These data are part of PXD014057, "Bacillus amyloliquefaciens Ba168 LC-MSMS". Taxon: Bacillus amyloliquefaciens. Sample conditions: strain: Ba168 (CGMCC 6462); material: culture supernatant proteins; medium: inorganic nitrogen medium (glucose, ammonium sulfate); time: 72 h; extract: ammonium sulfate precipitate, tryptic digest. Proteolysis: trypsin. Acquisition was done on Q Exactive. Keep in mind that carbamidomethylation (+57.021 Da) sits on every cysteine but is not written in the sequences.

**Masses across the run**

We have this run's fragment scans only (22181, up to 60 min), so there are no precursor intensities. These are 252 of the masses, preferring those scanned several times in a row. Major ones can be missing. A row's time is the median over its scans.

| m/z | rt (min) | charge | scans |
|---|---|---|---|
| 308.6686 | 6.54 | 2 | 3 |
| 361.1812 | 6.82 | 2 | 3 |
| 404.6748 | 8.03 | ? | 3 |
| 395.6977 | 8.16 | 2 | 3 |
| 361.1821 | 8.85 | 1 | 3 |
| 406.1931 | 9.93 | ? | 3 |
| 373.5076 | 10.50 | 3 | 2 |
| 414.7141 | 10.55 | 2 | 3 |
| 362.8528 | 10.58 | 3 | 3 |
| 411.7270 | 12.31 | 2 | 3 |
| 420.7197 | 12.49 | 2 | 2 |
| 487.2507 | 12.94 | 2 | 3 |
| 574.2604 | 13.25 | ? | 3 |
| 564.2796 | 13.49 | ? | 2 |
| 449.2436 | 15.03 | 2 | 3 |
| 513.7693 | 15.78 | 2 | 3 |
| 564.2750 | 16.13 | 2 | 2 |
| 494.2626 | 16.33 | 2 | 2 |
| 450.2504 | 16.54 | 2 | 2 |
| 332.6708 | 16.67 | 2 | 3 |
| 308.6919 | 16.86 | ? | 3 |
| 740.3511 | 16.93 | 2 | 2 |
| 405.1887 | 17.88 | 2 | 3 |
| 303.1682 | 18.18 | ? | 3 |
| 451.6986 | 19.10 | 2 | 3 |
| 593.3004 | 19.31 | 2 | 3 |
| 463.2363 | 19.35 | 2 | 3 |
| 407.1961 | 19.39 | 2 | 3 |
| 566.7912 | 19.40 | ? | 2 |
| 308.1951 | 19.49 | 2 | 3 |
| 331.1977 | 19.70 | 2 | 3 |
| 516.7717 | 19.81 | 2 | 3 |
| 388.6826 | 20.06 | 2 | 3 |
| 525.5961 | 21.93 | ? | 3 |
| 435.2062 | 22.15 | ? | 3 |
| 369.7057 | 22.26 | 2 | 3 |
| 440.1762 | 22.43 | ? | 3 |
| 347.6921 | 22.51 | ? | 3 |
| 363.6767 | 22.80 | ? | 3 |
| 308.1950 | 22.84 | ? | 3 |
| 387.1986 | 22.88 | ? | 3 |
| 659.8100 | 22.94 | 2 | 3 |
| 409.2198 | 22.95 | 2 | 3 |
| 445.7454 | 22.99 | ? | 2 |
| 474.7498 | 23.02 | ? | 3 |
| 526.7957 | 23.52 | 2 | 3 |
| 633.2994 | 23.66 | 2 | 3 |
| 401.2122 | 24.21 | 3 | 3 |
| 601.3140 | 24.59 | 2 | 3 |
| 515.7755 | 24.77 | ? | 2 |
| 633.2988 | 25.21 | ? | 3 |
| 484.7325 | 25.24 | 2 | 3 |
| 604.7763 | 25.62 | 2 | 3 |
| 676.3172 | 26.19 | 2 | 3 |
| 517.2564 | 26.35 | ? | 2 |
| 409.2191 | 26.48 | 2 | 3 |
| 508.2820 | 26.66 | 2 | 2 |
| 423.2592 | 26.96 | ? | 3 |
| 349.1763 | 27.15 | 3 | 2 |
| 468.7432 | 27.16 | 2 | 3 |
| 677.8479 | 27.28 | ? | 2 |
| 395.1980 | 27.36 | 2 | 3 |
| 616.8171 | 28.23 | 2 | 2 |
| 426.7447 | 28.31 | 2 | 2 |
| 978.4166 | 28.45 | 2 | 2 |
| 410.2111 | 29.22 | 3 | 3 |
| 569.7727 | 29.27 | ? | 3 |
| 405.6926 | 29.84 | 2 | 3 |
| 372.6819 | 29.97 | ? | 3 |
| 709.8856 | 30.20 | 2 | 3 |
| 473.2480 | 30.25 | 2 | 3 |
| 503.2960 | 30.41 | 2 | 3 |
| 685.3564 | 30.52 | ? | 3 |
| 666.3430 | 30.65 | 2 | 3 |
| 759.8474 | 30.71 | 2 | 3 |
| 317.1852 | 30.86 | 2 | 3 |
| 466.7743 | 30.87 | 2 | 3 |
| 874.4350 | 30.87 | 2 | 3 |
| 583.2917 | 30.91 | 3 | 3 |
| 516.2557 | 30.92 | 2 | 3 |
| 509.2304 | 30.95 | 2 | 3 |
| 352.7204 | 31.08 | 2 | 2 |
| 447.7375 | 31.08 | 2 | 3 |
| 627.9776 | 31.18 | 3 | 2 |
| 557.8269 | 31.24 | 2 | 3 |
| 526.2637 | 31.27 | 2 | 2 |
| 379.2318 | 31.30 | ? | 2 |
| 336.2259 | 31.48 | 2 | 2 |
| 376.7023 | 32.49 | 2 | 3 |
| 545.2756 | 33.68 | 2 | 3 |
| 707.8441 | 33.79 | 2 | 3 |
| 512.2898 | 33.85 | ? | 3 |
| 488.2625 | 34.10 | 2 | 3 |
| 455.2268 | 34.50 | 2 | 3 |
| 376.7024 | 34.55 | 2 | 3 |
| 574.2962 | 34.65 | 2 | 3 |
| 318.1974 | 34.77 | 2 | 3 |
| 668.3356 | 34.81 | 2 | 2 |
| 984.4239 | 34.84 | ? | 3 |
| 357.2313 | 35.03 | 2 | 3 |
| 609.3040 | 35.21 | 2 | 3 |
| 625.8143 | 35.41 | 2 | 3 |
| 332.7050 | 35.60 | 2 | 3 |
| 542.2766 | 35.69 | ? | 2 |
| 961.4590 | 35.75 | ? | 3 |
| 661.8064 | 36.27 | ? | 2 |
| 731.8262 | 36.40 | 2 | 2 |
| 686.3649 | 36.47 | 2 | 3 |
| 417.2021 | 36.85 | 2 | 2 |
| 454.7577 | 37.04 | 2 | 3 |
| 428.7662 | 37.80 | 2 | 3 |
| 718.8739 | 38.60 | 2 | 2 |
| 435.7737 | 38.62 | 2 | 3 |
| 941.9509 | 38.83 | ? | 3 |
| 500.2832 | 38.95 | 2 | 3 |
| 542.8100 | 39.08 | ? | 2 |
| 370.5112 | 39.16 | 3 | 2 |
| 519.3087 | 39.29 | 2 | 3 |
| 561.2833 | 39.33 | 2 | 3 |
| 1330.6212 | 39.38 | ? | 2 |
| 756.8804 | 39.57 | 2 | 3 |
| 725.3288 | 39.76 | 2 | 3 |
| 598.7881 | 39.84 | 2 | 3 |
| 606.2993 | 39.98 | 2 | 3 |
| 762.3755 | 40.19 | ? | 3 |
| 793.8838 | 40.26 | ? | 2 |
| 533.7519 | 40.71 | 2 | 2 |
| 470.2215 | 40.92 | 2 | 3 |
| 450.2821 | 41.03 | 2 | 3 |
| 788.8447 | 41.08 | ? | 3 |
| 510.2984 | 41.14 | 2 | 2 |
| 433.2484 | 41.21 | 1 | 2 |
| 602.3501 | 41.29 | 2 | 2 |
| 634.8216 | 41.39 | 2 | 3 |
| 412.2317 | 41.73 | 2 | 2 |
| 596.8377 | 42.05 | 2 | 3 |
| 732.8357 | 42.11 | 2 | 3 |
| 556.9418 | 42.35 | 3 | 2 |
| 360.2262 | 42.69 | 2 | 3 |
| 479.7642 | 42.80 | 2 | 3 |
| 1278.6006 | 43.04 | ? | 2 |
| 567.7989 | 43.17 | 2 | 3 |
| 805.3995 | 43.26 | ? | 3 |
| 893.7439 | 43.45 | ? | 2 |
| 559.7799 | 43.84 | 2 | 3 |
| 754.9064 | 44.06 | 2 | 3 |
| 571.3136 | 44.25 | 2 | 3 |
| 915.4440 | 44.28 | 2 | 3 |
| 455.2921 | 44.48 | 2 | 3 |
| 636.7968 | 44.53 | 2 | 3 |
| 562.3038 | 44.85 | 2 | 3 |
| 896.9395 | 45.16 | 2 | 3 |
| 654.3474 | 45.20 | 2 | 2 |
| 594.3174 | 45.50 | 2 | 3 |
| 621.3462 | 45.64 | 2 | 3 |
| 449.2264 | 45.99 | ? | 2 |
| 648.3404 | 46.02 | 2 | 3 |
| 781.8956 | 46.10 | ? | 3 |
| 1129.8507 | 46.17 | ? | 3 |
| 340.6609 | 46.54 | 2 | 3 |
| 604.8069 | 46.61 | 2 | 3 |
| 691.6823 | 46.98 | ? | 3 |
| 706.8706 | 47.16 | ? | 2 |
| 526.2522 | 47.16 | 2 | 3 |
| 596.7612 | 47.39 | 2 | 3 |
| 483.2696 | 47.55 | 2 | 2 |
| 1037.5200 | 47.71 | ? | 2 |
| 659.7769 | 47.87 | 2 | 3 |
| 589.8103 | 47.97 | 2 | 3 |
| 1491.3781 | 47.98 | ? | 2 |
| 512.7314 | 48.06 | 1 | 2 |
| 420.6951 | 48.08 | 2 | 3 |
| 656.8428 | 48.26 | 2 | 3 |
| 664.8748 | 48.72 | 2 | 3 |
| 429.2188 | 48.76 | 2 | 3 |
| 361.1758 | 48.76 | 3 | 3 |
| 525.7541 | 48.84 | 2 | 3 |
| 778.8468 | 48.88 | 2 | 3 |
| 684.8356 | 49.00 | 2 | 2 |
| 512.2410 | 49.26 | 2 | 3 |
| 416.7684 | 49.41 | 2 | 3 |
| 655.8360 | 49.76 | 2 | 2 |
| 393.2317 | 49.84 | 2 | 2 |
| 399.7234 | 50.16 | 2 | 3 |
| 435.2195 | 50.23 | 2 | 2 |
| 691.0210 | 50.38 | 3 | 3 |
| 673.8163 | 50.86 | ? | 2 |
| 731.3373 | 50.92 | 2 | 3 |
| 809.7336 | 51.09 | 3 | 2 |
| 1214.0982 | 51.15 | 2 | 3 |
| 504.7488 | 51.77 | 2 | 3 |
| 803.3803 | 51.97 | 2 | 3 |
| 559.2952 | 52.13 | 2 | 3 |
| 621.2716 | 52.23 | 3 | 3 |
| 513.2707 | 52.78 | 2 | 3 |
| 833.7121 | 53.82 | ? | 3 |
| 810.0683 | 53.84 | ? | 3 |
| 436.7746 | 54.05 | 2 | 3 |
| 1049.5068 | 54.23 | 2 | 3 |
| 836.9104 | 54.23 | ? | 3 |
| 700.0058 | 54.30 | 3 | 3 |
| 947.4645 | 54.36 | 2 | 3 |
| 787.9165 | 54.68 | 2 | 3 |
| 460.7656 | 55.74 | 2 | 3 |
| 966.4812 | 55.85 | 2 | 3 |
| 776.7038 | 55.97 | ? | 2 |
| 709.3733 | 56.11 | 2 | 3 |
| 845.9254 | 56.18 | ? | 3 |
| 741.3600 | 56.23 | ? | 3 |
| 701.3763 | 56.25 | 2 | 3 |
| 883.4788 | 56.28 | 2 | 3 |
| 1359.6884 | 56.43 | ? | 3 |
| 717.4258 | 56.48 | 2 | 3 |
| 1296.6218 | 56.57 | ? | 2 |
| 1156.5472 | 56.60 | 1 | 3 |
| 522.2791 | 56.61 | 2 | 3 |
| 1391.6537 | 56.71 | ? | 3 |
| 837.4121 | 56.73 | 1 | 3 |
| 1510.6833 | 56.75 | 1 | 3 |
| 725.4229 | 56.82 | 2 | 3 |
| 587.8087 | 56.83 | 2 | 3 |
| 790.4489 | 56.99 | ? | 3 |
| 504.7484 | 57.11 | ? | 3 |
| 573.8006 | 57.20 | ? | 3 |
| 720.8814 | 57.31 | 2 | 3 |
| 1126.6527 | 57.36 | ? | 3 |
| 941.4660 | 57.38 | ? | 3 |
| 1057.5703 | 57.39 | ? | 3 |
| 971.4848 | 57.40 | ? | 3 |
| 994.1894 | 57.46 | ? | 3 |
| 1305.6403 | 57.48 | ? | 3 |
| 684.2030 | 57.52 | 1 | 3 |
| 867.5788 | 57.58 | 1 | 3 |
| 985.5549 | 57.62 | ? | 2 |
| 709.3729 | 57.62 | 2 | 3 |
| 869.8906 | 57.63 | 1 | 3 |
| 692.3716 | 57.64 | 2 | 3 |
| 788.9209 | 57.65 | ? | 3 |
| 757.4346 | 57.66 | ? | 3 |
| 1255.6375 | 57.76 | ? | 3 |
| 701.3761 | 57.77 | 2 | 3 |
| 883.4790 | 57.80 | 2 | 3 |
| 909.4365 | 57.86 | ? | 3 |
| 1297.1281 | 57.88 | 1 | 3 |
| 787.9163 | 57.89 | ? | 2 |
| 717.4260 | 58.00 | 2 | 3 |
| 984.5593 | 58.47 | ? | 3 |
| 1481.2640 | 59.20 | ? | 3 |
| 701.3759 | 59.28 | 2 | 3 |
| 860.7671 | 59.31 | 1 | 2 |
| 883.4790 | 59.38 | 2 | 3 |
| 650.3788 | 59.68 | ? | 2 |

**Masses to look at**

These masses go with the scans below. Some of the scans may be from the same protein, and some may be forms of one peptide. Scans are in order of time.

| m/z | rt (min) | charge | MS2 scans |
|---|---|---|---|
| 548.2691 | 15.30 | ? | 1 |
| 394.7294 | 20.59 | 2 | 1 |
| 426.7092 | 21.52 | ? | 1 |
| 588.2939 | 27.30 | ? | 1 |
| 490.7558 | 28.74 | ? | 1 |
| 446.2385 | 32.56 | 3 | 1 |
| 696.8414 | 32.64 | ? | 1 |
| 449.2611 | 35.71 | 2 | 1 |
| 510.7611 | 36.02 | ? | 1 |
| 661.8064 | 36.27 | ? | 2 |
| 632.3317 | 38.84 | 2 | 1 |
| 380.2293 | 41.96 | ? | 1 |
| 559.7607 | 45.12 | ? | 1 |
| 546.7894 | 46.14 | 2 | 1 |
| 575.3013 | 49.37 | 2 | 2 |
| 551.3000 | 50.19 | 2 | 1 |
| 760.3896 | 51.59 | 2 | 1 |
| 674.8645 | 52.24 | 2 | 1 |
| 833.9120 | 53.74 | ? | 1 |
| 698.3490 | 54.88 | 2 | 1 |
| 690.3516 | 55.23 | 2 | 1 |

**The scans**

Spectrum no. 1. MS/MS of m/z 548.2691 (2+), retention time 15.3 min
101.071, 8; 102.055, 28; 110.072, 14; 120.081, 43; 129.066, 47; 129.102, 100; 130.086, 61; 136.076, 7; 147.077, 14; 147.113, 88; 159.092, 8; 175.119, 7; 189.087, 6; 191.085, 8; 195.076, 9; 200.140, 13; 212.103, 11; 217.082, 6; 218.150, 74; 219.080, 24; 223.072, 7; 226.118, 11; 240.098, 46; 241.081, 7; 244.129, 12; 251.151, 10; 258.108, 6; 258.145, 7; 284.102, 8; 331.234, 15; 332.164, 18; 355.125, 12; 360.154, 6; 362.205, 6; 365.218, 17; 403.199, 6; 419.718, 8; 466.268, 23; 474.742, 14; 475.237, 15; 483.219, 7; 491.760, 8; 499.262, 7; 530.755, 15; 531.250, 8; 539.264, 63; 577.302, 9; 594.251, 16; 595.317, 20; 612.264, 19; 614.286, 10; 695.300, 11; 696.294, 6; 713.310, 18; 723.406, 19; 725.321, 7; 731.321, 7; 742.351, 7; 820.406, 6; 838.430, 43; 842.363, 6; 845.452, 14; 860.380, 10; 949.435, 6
Top candidate: EQDKETFAK (near certain)
Fragment ions: 101.071 (Imm-Q); 102.055 (a1); 120.081 (Imm-F); 129.102 (y1-H2O); 130.086 (y1-NH3); 147.113 (y1); 200.140 (y2-H2O); 218.150 (y2); 240.098 (b2-H2O); 241.081 (b2-NH3); 244.129 (internal DK); 258.108 (b2); 258.145 (internal KE); 355.125 (b3-H2O); 362.205 (y6(2+)); 365.218 (y3); 419.718 (y7(2+)); 466.268 (y4); 474.742 (y8-H2O(2+)); 475.237 (y8-NH3(2+)); 483.219 (b4-H2O); 539.264 (precursor-H2O(2+)); 577.302 (y5-H2O); 612.264 (b5-H2O); 713.310 (b6-H2O); 723.406 (y6); 731.321 (b6); 838.430 (y7); 860.380 (b7-H2O); 949.435 (b8)

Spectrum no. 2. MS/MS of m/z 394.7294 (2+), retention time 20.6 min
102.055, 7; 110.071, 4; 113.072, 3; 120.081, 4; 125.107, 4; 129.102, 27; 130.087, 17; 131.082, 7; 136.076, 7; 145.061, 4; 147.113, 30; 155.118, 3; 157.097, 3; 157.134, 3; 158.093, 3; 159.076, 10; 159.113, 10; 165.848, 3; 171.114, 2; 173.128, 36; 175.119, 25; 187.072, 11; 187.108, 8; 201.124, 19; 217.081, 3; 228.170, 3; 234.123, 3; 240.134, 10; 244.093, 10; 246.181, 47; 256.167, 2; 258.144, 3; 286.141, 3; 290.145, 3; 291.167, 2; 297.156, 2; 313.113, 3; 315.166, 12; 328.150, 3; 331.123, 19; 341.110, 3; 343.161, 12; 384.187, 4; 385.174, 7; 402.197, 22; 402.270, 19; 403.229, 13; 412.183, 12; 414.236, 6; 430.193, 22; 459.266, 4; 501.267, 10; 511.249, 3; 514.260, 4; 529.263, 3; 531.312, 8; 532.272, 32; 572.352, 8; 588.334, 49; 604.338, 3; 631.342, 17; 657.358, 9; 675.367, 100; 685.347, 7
Top candidate: LSGEGVVK (near certain)
Fragment ions: 102.055 (Imm-E); 129.102 (y1-H2O); 130.087 (y1-NH3); 145.061 (internal SG); 147.113 (y1); 157.097 (internal GV); 159.076 (internal GE-CO); 173.128 (a2); 187.072 (internal GE); 201.124 (b2); 228.170 (y2-H2O); 240.134 (b3-H2O); 244.093 (internal GEG); 246.181 (y2); 256.167 (internal GVV); 258.144 (b3); 286.141 (internal EGV); 331.123 (internal SGEG); 343.161 (internal GEGV); 402.270 (y4); 531.312 (y5); 588.334 (y6); 657.358 (y7-H2O); 675.367 (y7)

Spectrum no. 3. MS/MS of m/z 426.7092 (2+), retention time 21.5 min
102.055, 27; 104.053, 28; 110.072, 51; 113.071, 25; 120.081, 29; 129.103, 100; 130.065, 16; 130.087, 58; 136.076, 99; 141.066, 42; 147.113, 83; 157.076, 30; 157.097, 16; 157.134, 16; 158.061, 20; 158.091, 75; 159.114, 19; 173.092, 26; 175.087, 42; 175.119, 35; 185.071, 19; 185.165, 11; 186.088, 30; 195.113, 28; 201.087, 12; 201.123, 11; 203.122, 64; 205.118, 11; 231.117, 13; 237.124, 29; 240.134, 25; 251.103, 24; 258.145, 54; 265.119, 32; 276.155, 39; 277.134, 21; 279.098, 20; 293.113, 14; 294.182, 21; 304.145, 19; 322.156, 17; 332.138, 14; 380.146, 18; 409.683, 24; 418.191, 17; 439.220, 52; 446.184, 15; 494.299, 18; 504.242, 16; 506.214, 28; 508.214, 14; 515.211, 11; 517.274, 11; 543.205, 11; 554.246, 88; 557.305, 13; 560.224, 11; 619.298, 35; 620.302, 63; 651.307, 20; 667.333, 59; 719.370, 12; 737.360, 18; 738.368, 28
Top candidate: NALDYEK (near certain)
Fragment ions: 102.055 (Imm-E); 129.103 (y1-H2O); 130.087 (y1-NH3); 136.076 (Imm-Y); 147.113 (y1); 158.091 (a2); 186.088 (b2); 258.145 (y2-H2O); 276.155 (y2); 418.191 (precursor-NH3(2+)); 439.220 (y3); 554.246 (y4); 667.333 (y5); 738.368 (y6)

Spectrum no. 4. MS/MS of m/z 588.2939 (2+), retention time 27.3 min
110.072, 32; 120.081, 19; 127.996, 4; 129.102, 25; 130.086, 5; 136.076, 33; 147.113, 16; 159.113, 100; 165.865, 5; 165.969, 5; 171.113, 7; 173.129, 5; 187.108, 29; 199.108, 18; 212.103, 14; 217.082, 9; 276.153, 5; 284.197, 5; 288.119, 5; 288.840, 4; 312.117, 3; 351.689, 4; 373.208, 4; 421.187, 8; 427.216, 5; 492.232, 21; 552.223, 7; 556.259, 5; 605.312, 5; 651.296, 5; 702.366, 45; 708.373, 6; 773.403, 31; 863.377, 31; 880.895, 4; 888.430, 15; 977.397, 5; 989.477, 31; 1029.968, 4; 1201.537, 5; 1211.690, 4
Top candidate: SVTDAPITDEK (near certain)
Fragment ions: 129.102 (y1-H2O); 130.086 (y1-NH3); 147.113 (y1); 159.113 (a2); 187.108 (b2); 217.082 (internal TD); 276.153 (y2); 288.119 (internal TDA); 351.689 (y6(2+)); 427.216 (internal PITD); 492.232 (y4); 556.259 (internal PITDE); 605.312 (y5); 702.366 (y6); 773.403 (y7); 888.430 (y8); 989.477 (y9)

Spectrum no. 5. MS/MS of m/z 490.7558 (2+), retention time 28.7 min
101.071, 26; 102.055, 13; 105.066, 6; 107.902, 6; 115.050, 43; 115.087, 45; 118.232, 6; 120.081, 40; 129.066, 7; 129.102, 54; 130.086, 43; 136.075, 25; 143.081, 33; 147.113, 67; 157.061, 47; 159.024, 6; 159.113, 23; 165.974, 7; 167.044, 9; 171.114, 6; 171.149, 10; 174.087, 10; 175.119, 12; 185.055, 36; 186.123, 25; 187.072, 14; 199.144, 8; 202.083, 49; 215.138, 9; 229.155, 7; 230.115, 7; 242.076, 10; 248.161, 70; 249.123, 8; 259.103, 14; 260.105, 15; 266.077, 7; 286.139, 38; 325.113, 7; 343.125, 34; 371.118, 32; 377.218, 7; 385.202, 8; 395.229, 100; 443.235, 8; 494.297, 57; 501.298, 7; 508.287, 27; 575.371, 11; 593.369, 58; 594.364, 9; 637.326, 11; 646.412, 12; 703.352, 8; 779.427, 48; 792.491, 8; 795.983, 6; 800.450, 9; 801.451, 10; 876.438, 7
Top candidate: SNGEVVFTK (near certain)
Fragment ions: 102.055 (Imm-E); 120.081 (Imm-F); 129.102 (y1-H2O); 130.086 (y1-NH3); 147.113 (y1); 171.149 (internal VV-CO); 174.087 (a2); 185.055 (b2-NH3); 187.072 (internal GE); 199.144 (internal VV); 202.083 (b2); 242.076 (b3-NH3); 248.161 (y2); 249.123 (internal FT); 259.103 (b3); 286.139 (internal GEV); 371.118 (b4-NH3); 377.218 (y3-H2O); 395.229 (y3); 494.297 (y4); 593.369 (y5); 779.427 (y7); 876.438 (y8-NH3)

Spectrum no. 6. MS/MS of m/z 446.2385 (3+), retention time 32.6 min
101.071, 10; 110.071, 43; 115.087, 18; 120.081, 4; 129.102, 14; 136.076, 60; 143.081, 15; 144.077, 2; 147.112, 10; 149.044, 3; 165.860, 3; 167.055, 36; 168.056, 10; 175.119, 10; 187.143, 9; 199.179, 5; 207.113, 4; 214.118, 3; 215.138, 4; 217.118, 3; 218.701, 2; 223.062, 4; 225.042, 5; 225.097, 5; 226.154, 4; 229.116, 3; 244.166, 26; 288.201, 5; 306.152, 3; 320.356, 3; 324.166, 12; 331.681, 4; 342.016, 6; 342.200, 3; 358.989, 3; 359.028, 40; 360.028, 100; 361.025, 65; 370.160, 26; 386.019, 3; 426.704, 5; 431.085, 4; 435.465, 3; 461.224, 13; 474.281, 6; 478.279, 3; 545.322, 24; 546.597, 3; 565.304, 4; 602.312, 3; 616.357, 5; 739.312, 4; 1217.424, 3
Top candidate: HSVHYDLIQPK (near certain)
Fragment ions: 101.071 (Imm-Q); 110.071 (Imm-H); 129.102 (y1-H2O); 136.076 (Imm-Y); 147.112 (y1); 225.097 (b2); 226.154 (y2-H2O); 244.166 (y2); 306.152 (b3-H2O); 324.166 (b3); 342.200 (internal DLI); 370.160 (b6(2+)); 426.704 (b7(2+)); 461.224 (b4); 739.312 (b6)

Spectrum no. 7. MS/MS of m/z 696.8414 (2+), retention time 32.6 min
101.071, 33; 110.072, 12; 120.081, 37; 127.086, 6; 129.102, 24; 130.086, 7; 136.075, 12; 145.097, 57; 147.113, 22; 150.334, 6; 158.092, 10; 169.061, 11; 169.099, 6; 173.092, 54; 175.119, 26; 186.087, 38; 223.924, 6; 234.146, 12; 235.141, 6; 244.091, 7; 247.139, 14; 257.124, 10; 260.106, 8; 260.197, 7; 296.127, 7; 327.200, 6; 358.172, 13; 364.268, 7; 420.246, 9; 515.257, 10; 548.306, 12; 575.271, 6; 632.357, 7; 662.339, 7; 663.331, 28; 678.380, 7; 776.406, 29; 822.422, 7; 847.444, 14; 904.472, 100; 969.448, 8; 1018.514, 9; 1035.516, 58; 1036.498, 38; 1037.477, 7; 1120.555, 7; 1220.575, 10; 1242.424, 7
Top candidate: TAGQMGAIDQSVSK (near certain)
Fragment ions: 101.071 (Imm-Q); 129.102 (y1-H2O); 130.086 (y1-NH3); 145.097 (a2); 147.113 (y1); 158.092 (internal GQ-CO); 173.092 (b2); 186.087 (internal GQ); 234.146 (y2); 244.091 (internal DQ); 257.124 (internal AGQ); 260.106 (internal QM); 358.172 (b4); 420.246 (y4); 548.306 (y5); 663.331 (y6); 776.406 (y7); 847.444 (y8); 904.472 (y9); 1035.516 (y10)

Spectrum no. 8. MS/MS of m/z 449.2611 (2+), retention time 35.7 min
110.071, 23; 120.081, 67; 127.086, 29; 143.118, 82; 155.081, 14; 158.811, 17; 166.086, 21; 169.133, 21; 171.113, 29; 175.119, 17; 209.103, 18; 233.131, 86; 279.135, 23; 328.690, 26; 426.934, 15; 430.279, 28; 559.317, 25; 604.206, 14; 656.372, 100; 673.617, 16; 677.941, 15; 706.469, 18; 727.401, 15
Top candidate: GLAPEIAAR (near certain)
Fragment ions: 143.118 (a2); 171.113 (b2); 175.119 (y1); 328.690 (y6(2+)); 430.279 (y4); 559.317 (y5); 656.372 (y6)

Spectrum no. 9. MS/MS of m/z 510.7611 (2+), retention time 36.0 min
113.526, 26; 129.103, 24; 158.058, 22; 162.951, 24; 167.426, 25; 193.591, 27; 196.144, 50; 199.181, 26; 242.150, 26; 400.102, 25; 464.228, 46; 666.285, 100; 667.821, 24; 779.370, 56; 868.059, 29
Top candidate: QILSDTMGR (very likely)
Fragment ions: 242.150 (b2); 464.228 (y4); 666.285 (y6); 779.370 (y7)

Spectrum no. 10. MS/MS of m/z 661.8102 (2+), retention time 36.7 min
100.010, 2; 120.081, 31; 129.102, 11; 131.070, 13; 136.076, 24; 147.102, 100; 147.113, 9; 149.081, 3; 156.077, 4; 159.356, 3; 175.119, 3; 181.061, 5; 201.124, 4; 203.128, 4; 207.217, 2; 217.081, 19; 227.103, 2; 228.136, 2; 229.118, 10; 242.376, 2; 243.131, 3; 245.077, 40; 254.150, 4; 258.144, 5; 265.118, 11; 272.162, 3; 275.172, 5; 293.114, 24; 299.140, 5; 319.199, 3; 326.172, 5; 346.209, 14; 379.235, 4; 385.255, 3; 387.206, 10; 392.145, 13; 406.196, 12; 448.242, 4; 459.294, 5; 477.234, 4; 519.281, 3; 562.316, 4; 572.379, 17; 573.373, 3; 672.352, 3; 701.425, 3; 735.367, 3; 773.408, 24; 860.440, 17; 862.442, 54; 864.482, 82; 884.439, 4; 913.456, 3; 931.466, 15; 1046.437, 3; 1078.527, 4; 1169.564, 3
Top candidate: DEFASPEVETAK (near certain)
Fragment ions: 120.081 (Imm-F); 129.102 (y1-H2O); 147.113 (y1); 201.124 (y2-NH3); 217.081 (a2); 245.077 (b2); 319.199 (y3); 326.172 (internal PEV); 387.206 (y7(2+)); 392.145 (b3); 448.242 (y4); 773.408 (y7); 860.440 (y8); 913.456 (y9-H2O); 931.466 (y9); 1078.527 (y10)

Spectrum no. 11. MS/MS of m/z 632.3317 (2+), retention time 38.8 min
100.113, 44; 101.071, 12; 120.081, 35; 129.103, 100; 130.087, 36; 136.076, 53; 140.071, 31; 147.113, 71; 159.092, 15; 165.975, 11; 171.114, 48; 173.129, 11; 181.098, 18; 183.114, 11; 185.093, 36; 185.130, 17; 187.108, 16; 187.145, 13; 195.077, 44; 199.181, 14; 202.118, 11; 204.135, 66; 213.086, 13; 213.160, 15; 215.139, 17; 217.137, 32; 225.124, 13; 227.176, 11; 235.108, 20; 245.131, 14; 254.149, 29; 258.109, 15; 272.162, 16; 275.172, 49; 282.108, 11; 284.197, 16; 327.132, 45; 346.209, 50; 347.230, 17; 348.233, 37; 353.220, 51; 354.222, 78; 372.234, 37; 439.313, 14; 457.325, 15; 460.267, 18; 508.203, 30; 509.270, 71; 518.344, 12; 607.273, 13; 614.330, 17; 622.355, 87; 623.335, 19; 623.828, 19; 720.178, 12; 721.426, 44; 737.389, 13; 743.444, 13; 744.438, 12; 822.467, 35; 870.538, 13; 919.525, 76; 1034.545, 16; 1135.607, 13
Top candidate: QTDPTVLYAAGK (near certain)
Fragment ions: 101.071 (a1); 129.103 (y1-H2O); 130.087 (y1-NH3); 136.076 (Imm-Y); 147.113 (y1); 187.108 (y2-NH3); 202.118 (a2); 204.135 (y2); 213.086 (b2-NH3); 213.160 (internal VL); 235.108 (internal YA); 275.172 (y3); 327.132 (b3-H2O); 346.209 (y4); 460.267 (y9(2+)); 509.270 (y5); 622.355 (y6); 721.426 (y7); 737.389 (b7-H2O); 822.467 (y8); 919.525 (y9); 1034.545 (y10); 1135.607 (y11)

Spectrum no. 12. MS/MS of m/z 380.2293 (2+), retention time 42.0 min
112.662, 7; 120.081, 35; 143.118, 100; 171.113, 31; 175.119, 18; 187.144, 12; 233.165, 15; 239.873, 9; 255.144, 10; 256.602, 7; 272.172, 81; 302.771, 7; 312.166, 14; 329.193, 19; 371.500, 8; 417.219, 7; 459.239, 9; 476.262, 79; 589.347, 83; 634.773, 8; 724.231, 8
Top candidate: AVLFGPR (near certain)
Fragment ions: 120.081 (Imm-F); 143.118 (a2); 171.113 (b2); 175.119 (y1); 255.144 (y2-NH3); 272.172 (y2); 312.166 (y3-NH3); 329.193 (y3); 459.239 (y4-NH3); 476.262 (y4); 589.347 (y5)

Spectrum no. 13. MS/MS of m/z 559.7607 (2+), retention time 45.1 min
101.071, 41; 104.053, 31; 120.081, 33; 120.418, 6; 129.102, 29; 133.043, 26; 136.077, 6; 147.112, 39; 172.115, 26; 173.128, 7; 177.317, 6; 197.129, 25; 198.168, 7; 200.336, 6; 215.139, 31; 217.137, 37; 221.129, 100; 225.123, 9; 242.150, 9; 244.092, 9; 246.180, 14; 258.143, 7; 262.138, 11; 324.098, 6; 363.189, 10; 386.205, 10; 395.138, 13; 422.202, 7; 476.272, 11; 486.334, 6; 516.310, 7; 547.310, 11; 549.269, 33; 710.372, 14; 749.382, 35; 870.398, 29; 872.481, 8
Top candidate: TFCYALTDK (near certain)
Fragment ions: 120.081 (Imm-F); 129.102 (y1-H2O); 133.043 (Imm-C(cam)); 136.077 (Imm-Y); 147.112 (y1); 221.129 (a2); 262.138 (y2); 363.189 (y3); 395.138 (internal CYA); 476.272 (y4); 547.310 (y5); 710.372 (y6); 870.398 (y7)

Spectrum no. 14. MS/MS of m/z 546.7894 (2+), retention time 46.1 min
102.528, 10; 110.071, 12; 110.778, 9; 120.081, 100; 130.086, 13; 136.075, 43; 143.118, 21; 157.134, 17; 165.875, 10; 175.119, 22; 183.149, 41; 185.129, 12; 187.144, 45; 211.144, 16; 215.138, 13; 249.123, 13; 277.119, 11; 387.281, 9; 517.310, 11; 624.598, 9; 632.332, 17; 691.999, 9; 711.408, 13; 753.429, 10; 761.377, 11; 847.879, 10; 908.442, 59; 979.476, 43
Top candidate: IAFEDQITR (near certain)
Fragment ions: 120.081 (Imm-F); 157.134 (a2); 175.119 (y1); 185.129 (b2); 187.144 (internal IT-CO); 215.138 (internal IT); 249.123 (internal FE-CO); 277.119 (internal FE); 517.310 (y4); 632.332 (y5); 761.377 (y6); 908.442 (y7); 979.476 (y8)

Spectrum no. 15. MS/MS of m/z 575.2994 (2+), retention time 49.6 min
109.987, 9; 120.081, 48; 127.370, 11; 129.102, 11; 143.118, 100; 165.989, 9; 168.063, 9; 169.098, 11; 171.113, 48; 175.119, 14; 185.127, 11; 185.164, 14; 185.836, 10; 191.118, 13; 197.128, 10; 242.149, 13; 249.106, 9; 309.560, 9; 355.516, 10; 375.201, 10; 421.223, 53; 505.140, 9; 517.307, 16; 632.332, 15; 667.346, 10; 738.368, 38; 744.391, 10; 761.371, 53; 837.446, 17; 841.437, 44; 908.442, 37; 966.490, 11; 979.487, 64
Against scan 14, the neutral mass is about 57.02 Da heavier. Shared peaks include scan 14's y1, y4, y5, y6, y7 and y8. Shifted by that mass: scan 14's b2 to 242.149 (b3 here).
Top candidate: GIAFEDQITR (near certain)
Fragment ions: 120.081 (Imm-F); 143.118 (a2); 171.113 (b2); 175.119 (y1); 185.127 (internal IA); 242.149 (b3); 517.307 (y4); 632.332 (y5); 761.371 (y6); 908.442 (y7); 979.487 (y8)

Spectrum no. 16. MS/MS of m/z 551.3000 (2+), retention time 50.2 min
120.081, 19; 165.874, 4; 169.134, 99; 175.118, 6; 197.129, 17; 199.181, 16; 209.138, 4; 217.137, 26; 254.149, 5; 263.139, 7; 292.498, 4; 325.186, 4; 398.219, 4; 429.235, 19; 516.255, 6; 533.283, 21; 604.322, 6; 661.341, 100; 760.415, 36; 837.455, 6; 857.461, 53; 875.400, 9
Top candidate: IMPVGAPNFR (near certain)
Fragment ions: 120.081 (Imm-F); 169.134 (internal PV-CO); 175.118 (y1); 197.129 (internal PV); 217.137 (a2); 254.149 (internal PVG); 325.186 (internal PVGA); 429.235 (y8(2+)); 516.255 (y4-NH3); 533.283 (y4); 604.322 (y5); 661.341 (y6); 760.415 (y7); 857.461 (y8)

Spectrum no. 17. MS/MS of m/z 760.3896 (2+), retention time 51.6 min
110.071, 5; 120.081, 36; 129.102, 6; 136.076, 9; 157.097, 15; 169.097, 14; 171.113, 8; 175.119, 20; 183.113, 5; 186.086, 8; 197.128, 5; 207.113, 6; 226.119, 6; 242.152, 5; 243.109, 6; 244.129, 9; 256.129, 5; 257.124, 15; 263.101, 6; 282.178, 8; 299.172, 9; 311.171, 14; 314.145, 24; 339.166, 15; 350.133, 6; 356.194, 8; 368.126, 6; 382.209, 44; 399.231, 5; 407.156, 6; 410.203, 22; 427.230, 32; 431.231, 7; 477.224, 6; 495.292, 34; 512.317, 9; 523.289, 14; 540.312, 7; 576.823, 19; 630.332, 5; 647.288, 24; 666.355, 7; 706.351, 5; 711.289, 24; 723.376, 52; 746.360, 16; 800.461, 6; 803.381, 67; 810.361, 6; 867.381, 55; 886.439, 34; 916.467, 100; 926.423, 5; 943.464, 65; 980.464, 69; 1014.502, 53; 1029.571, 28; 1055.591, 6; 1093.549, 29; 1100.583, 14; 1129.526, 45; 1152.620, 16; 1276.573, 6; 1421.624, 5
Top candidate: LGANAILGVSM(ox)ACAR (near certain)
Fragment ions: 171.113 (b2); 175.119 (y1); 242.152 (b3); 243.109 (internal GAN); 257.124 (internal ANA); 299.172 (internal NAI); 314.145 (internal GANA); 339.166 (b4-NH3); 356.194 (b4); 410.203 (b5-NH3); 427.230 (b5); 477.224 (y4); 512.317 (a6); 523.289 (b6-NH3); 540.312 (b6); 647.288 (y6-CH4SO); 711.289 (y6); 746.360 (y7-CH4SO); 803.381 (y8-CH4SO); 810.361 (y7); 867.381 (y8); 916.467 (y9-CH4SO); 980.464 (y9); 1093.549 (y10); 1100.583 (y11-CH4SO)
Likely interfering peptide: VGSFDAGYGSGYLAR (2+, m/z 760.36): 157.097 (b2); 244.129 (b3); 666.355 (y6); 723.376 (y7); 886.439 (y8); 943.464 (y9); 1014.502 (y10); 1129.526 (y11)

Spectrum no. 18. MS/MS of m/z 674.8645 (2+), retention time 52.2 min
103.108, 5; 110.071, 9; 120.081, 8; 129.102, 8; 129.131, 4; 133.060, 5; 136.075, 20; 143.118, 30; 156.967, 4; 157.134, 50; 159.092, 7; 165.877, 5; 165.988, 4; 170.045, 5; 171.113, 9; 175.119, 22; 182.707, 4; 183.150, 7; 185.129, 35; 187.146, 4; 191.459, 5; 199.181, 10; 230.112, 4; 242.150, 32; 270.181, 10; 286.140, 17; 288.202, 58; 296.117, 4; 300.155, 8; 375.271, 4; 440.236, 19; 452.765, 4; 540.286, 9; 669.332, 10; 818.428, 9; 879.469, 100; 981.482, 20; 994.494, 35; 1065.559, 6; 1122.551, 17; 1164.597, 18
Top candidate: ALGIDPLEHDIR (near certain)
Fragment ions: 110.071 (Imm-H); 143.118 (internal LG-CO); 157.134 (a2); 171.113 (internal LG); 175.119 (y1); 185.129 (b2); 242.150 (b3); 286.140 (internal GID); 288.202 (y2); 440.236 (y7(2+)); 540.286 (y4); 669.332 (y5); 879.469 (y7); 994.494 (y8); 1164.597 (y10)

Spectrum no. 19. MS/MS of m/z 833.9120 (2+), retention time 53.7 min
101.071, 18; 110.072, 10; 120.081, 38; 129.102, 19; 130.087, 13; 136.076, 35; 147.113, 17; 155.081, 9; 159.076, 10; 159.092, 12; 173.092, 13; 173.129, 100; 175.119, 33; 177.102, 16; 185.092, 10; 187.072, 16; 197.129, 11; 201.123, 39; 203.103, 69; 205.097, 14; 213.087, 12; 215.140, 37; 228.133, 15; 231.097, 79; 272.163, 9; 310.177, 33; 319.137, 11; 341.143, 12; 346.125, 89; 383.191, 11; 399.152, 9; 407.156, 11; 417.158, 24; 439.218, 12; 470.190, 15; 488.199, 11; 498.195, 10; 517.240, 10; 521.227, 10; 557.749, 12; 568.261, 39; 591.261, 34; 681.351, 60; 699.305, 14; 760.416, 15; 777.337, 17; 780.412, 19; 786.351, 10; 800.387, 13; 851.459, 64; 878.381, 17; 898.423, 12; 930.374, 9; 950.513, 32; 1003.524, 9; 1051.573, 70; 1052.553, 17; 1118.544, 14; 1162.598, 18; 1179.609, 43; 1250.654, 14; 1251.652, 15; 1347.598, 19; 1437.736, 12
Top candidate: TEDAAQTVAVLEEYK (near certain)
Fragment ions: 101.071 (Imm-Q); 129.102 (y1-H2O); 130.087 (y1-NH3); 136.076 (Imm-Y); 147.113 (y1); 159.076 (internal DA-CO); 173.129 (internal TV-CO); 187.072 (internal DA); 201.123 (internal TV); 203.103 (a2); 213.087 (b2-H2O); 231.097 (b2); 272.163 (internal TVA); 310.177 (y2); 346.125 (b3); 399.152 (b4-H2O); 417.158 (b4); 439.218 (y3); 470.190 (b5-H2O); 488.199 (b5); 568.261 (y4); 681.351 (y5); 699.305 (b7-H2O); 780.412 (y6); 851.459 (y7); 950.513 (y8); 1051.573 (y9); 1162.598 (y10-NH3); 1179.609 (y10); 1250.654 (y11); 1251.652 (y11 iso1)

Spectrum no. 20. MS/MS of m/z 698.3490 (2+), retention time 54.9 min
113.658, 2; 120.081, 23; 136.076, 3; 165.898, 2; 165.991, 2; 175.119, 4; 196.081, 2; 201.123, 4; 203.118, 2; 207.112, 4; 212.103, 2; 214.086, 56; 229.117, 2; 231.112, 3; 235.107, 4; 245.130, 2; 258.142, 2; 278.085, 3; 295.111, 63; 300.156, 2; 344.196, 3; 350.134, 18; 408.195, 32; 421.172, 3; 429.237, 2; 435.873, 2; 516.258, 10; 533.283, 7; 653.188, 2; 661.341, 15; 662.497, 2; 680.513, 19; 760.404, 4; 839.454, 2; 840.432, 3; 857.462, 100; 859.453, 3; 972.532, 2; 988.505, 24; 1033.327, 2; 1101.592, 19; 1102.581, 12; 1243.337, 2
Compared with scan 16, the neutral mass is about 294.10 Da heavier. Shared peaks include that scan's y1, y4, y6, y7, y8 and y8(2+).
Top candidate: FM(ox)IMPVGAPNFR (near certain)
Fragment ions: 120.081 (Imm-F); 175.119 (y1); 212.103 (internal PN); 231.112 (b2-CH4SO); 245.130 (internal IM); 295.111 (b2); 344.196 (b3-CH4SO); 408.195 (b3); 429.237 (y8(2+)); 516.258 (y4-NH3); 533.283 (y4); 661.341 (y6); 760.404 (y7); 840.432 (y8-NH3); 857.462 (y8); 988.505 (y9); 1101.592 (y10)

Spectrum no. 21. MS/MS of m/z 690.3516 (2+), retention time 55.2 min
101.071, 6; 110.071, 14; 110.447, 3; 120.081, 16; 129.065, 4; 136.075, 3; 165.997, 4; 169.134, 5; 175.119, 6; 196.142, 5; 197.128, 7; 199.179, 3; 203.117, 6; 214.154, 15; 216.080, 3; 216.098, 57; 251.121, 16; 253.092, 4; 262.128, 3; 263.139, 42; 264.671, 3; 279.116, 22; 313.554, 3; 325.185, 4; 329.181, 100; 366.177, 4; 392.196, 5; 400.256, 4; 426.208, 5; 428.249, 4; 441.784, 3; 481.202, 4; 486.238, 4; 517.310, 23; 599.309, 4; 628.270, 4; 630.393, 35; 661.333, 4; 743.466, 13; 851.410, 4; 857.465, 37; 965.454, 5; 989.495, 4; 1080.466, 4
Compared with scan 20, this peptide measures about 15.99 Da lighter. Recurring here: that scan's y1, y6 and y8. Shifted by that mass: that scan's b2 to 279.116, b3 to 392.196.
Top candidate: FMIMPVGAPNFR (toss-up)
Fragment ions: 120.081 (Imm-F); 175.119 (y1); 251.121 (a2); 279.116 (b2); 325.185 (internal PVGA); 392.196 (b3); 486.238 (y9-NH3(2+)); 661.333 (y6); 857.465 (y8)

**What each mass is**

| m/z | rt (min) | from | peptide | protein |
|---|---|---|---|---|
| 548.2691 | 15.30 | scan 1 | EQDKETFAK | gntK |
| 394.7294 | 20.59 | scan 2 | LSGEGVVK | eno |
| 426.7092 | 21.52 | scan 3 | NALDYEK | Aspartokinase (A0AAP7N7J5) |
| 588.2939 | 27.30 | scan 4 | SVTDAPITDEK | gntK |
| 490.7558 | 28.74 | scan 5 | SNGEVVFTK | mltG |
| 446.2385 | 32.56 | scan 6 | HSVHYDLIQPK | gntK |
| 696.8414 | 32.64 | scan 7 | TAGQMGAIDQSVSK | Methyl-accepting chemotaxis protein (A0AAP3YIE3) |
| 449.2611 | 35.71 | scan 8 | GLAPEIAAR | gntK |
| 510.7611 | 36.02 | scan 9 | QILSDTMGR | gntK |
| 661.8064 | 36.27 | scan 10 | DEFASPEVETAK | gntK |
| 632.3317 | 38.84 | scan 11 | QTDPTVLYAAGK | mltG |
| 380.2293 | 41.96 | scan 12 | AVLFGPR | gntK |
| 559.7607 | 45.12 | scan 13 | TFCYALTDK | gntK |
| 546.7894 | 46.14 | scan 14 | IAFEDQITR | Aspartokinase (A0AAP7N7J5) |
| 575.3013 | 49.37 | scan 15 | GIAFEDQITR | Aspartokinase (A0AAP7N7J5) |
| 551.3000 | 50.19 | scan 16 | IMPVGAPNFR | eno |
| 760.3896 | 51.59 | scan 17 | LGANAILGVSM(ox)ACAR | eno |
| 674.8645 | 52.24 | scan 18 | ALGIDPLEHDIR | glyQ |
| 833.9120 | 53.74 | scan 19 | TEDAAQTVAVLEEYK | Aspartokinase (A0AAP7N7J5) |
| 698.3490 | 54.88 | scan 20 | FM(ox)IMPVGAPNFR | eno |
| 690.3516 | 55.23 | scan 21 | FMIMPVGAPNFR (uncertain) | eno, if the peptide is right |

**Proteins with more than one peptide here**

- Scans 1, 4, 6, 8, 9, 10, 12 and 13: 8 peptides of Gluconokinase (gntK, A0AAP4DHD1). These scans cover residues 19-25, 32-42, 146-154, 220-228, 271-281, 284-292, 312-323 and 424-432 of its 514 residues.
- Scans 2, 16, 17 and 20: 4 peptides of Enolase (eno, A0A9Q3LJG5). These scans cover residues 106-120, 165-176 and 258-265 of its 430 residues. Scan 21 may belong here too.
- Scans 3, 14, 15 and 19: 4 peptides of Aspartokinase (BKP66_11550, A0AAP7N7J5). These scans cover residues 254-263 and 311-332 of its 409 residues.
- Scans 5 and 11: 2 peptides of Endolytic murein transglycosylase (mltG, A0AAP7N5E5). These scans cover residues 270-281 and 336-344 of its 363 residues.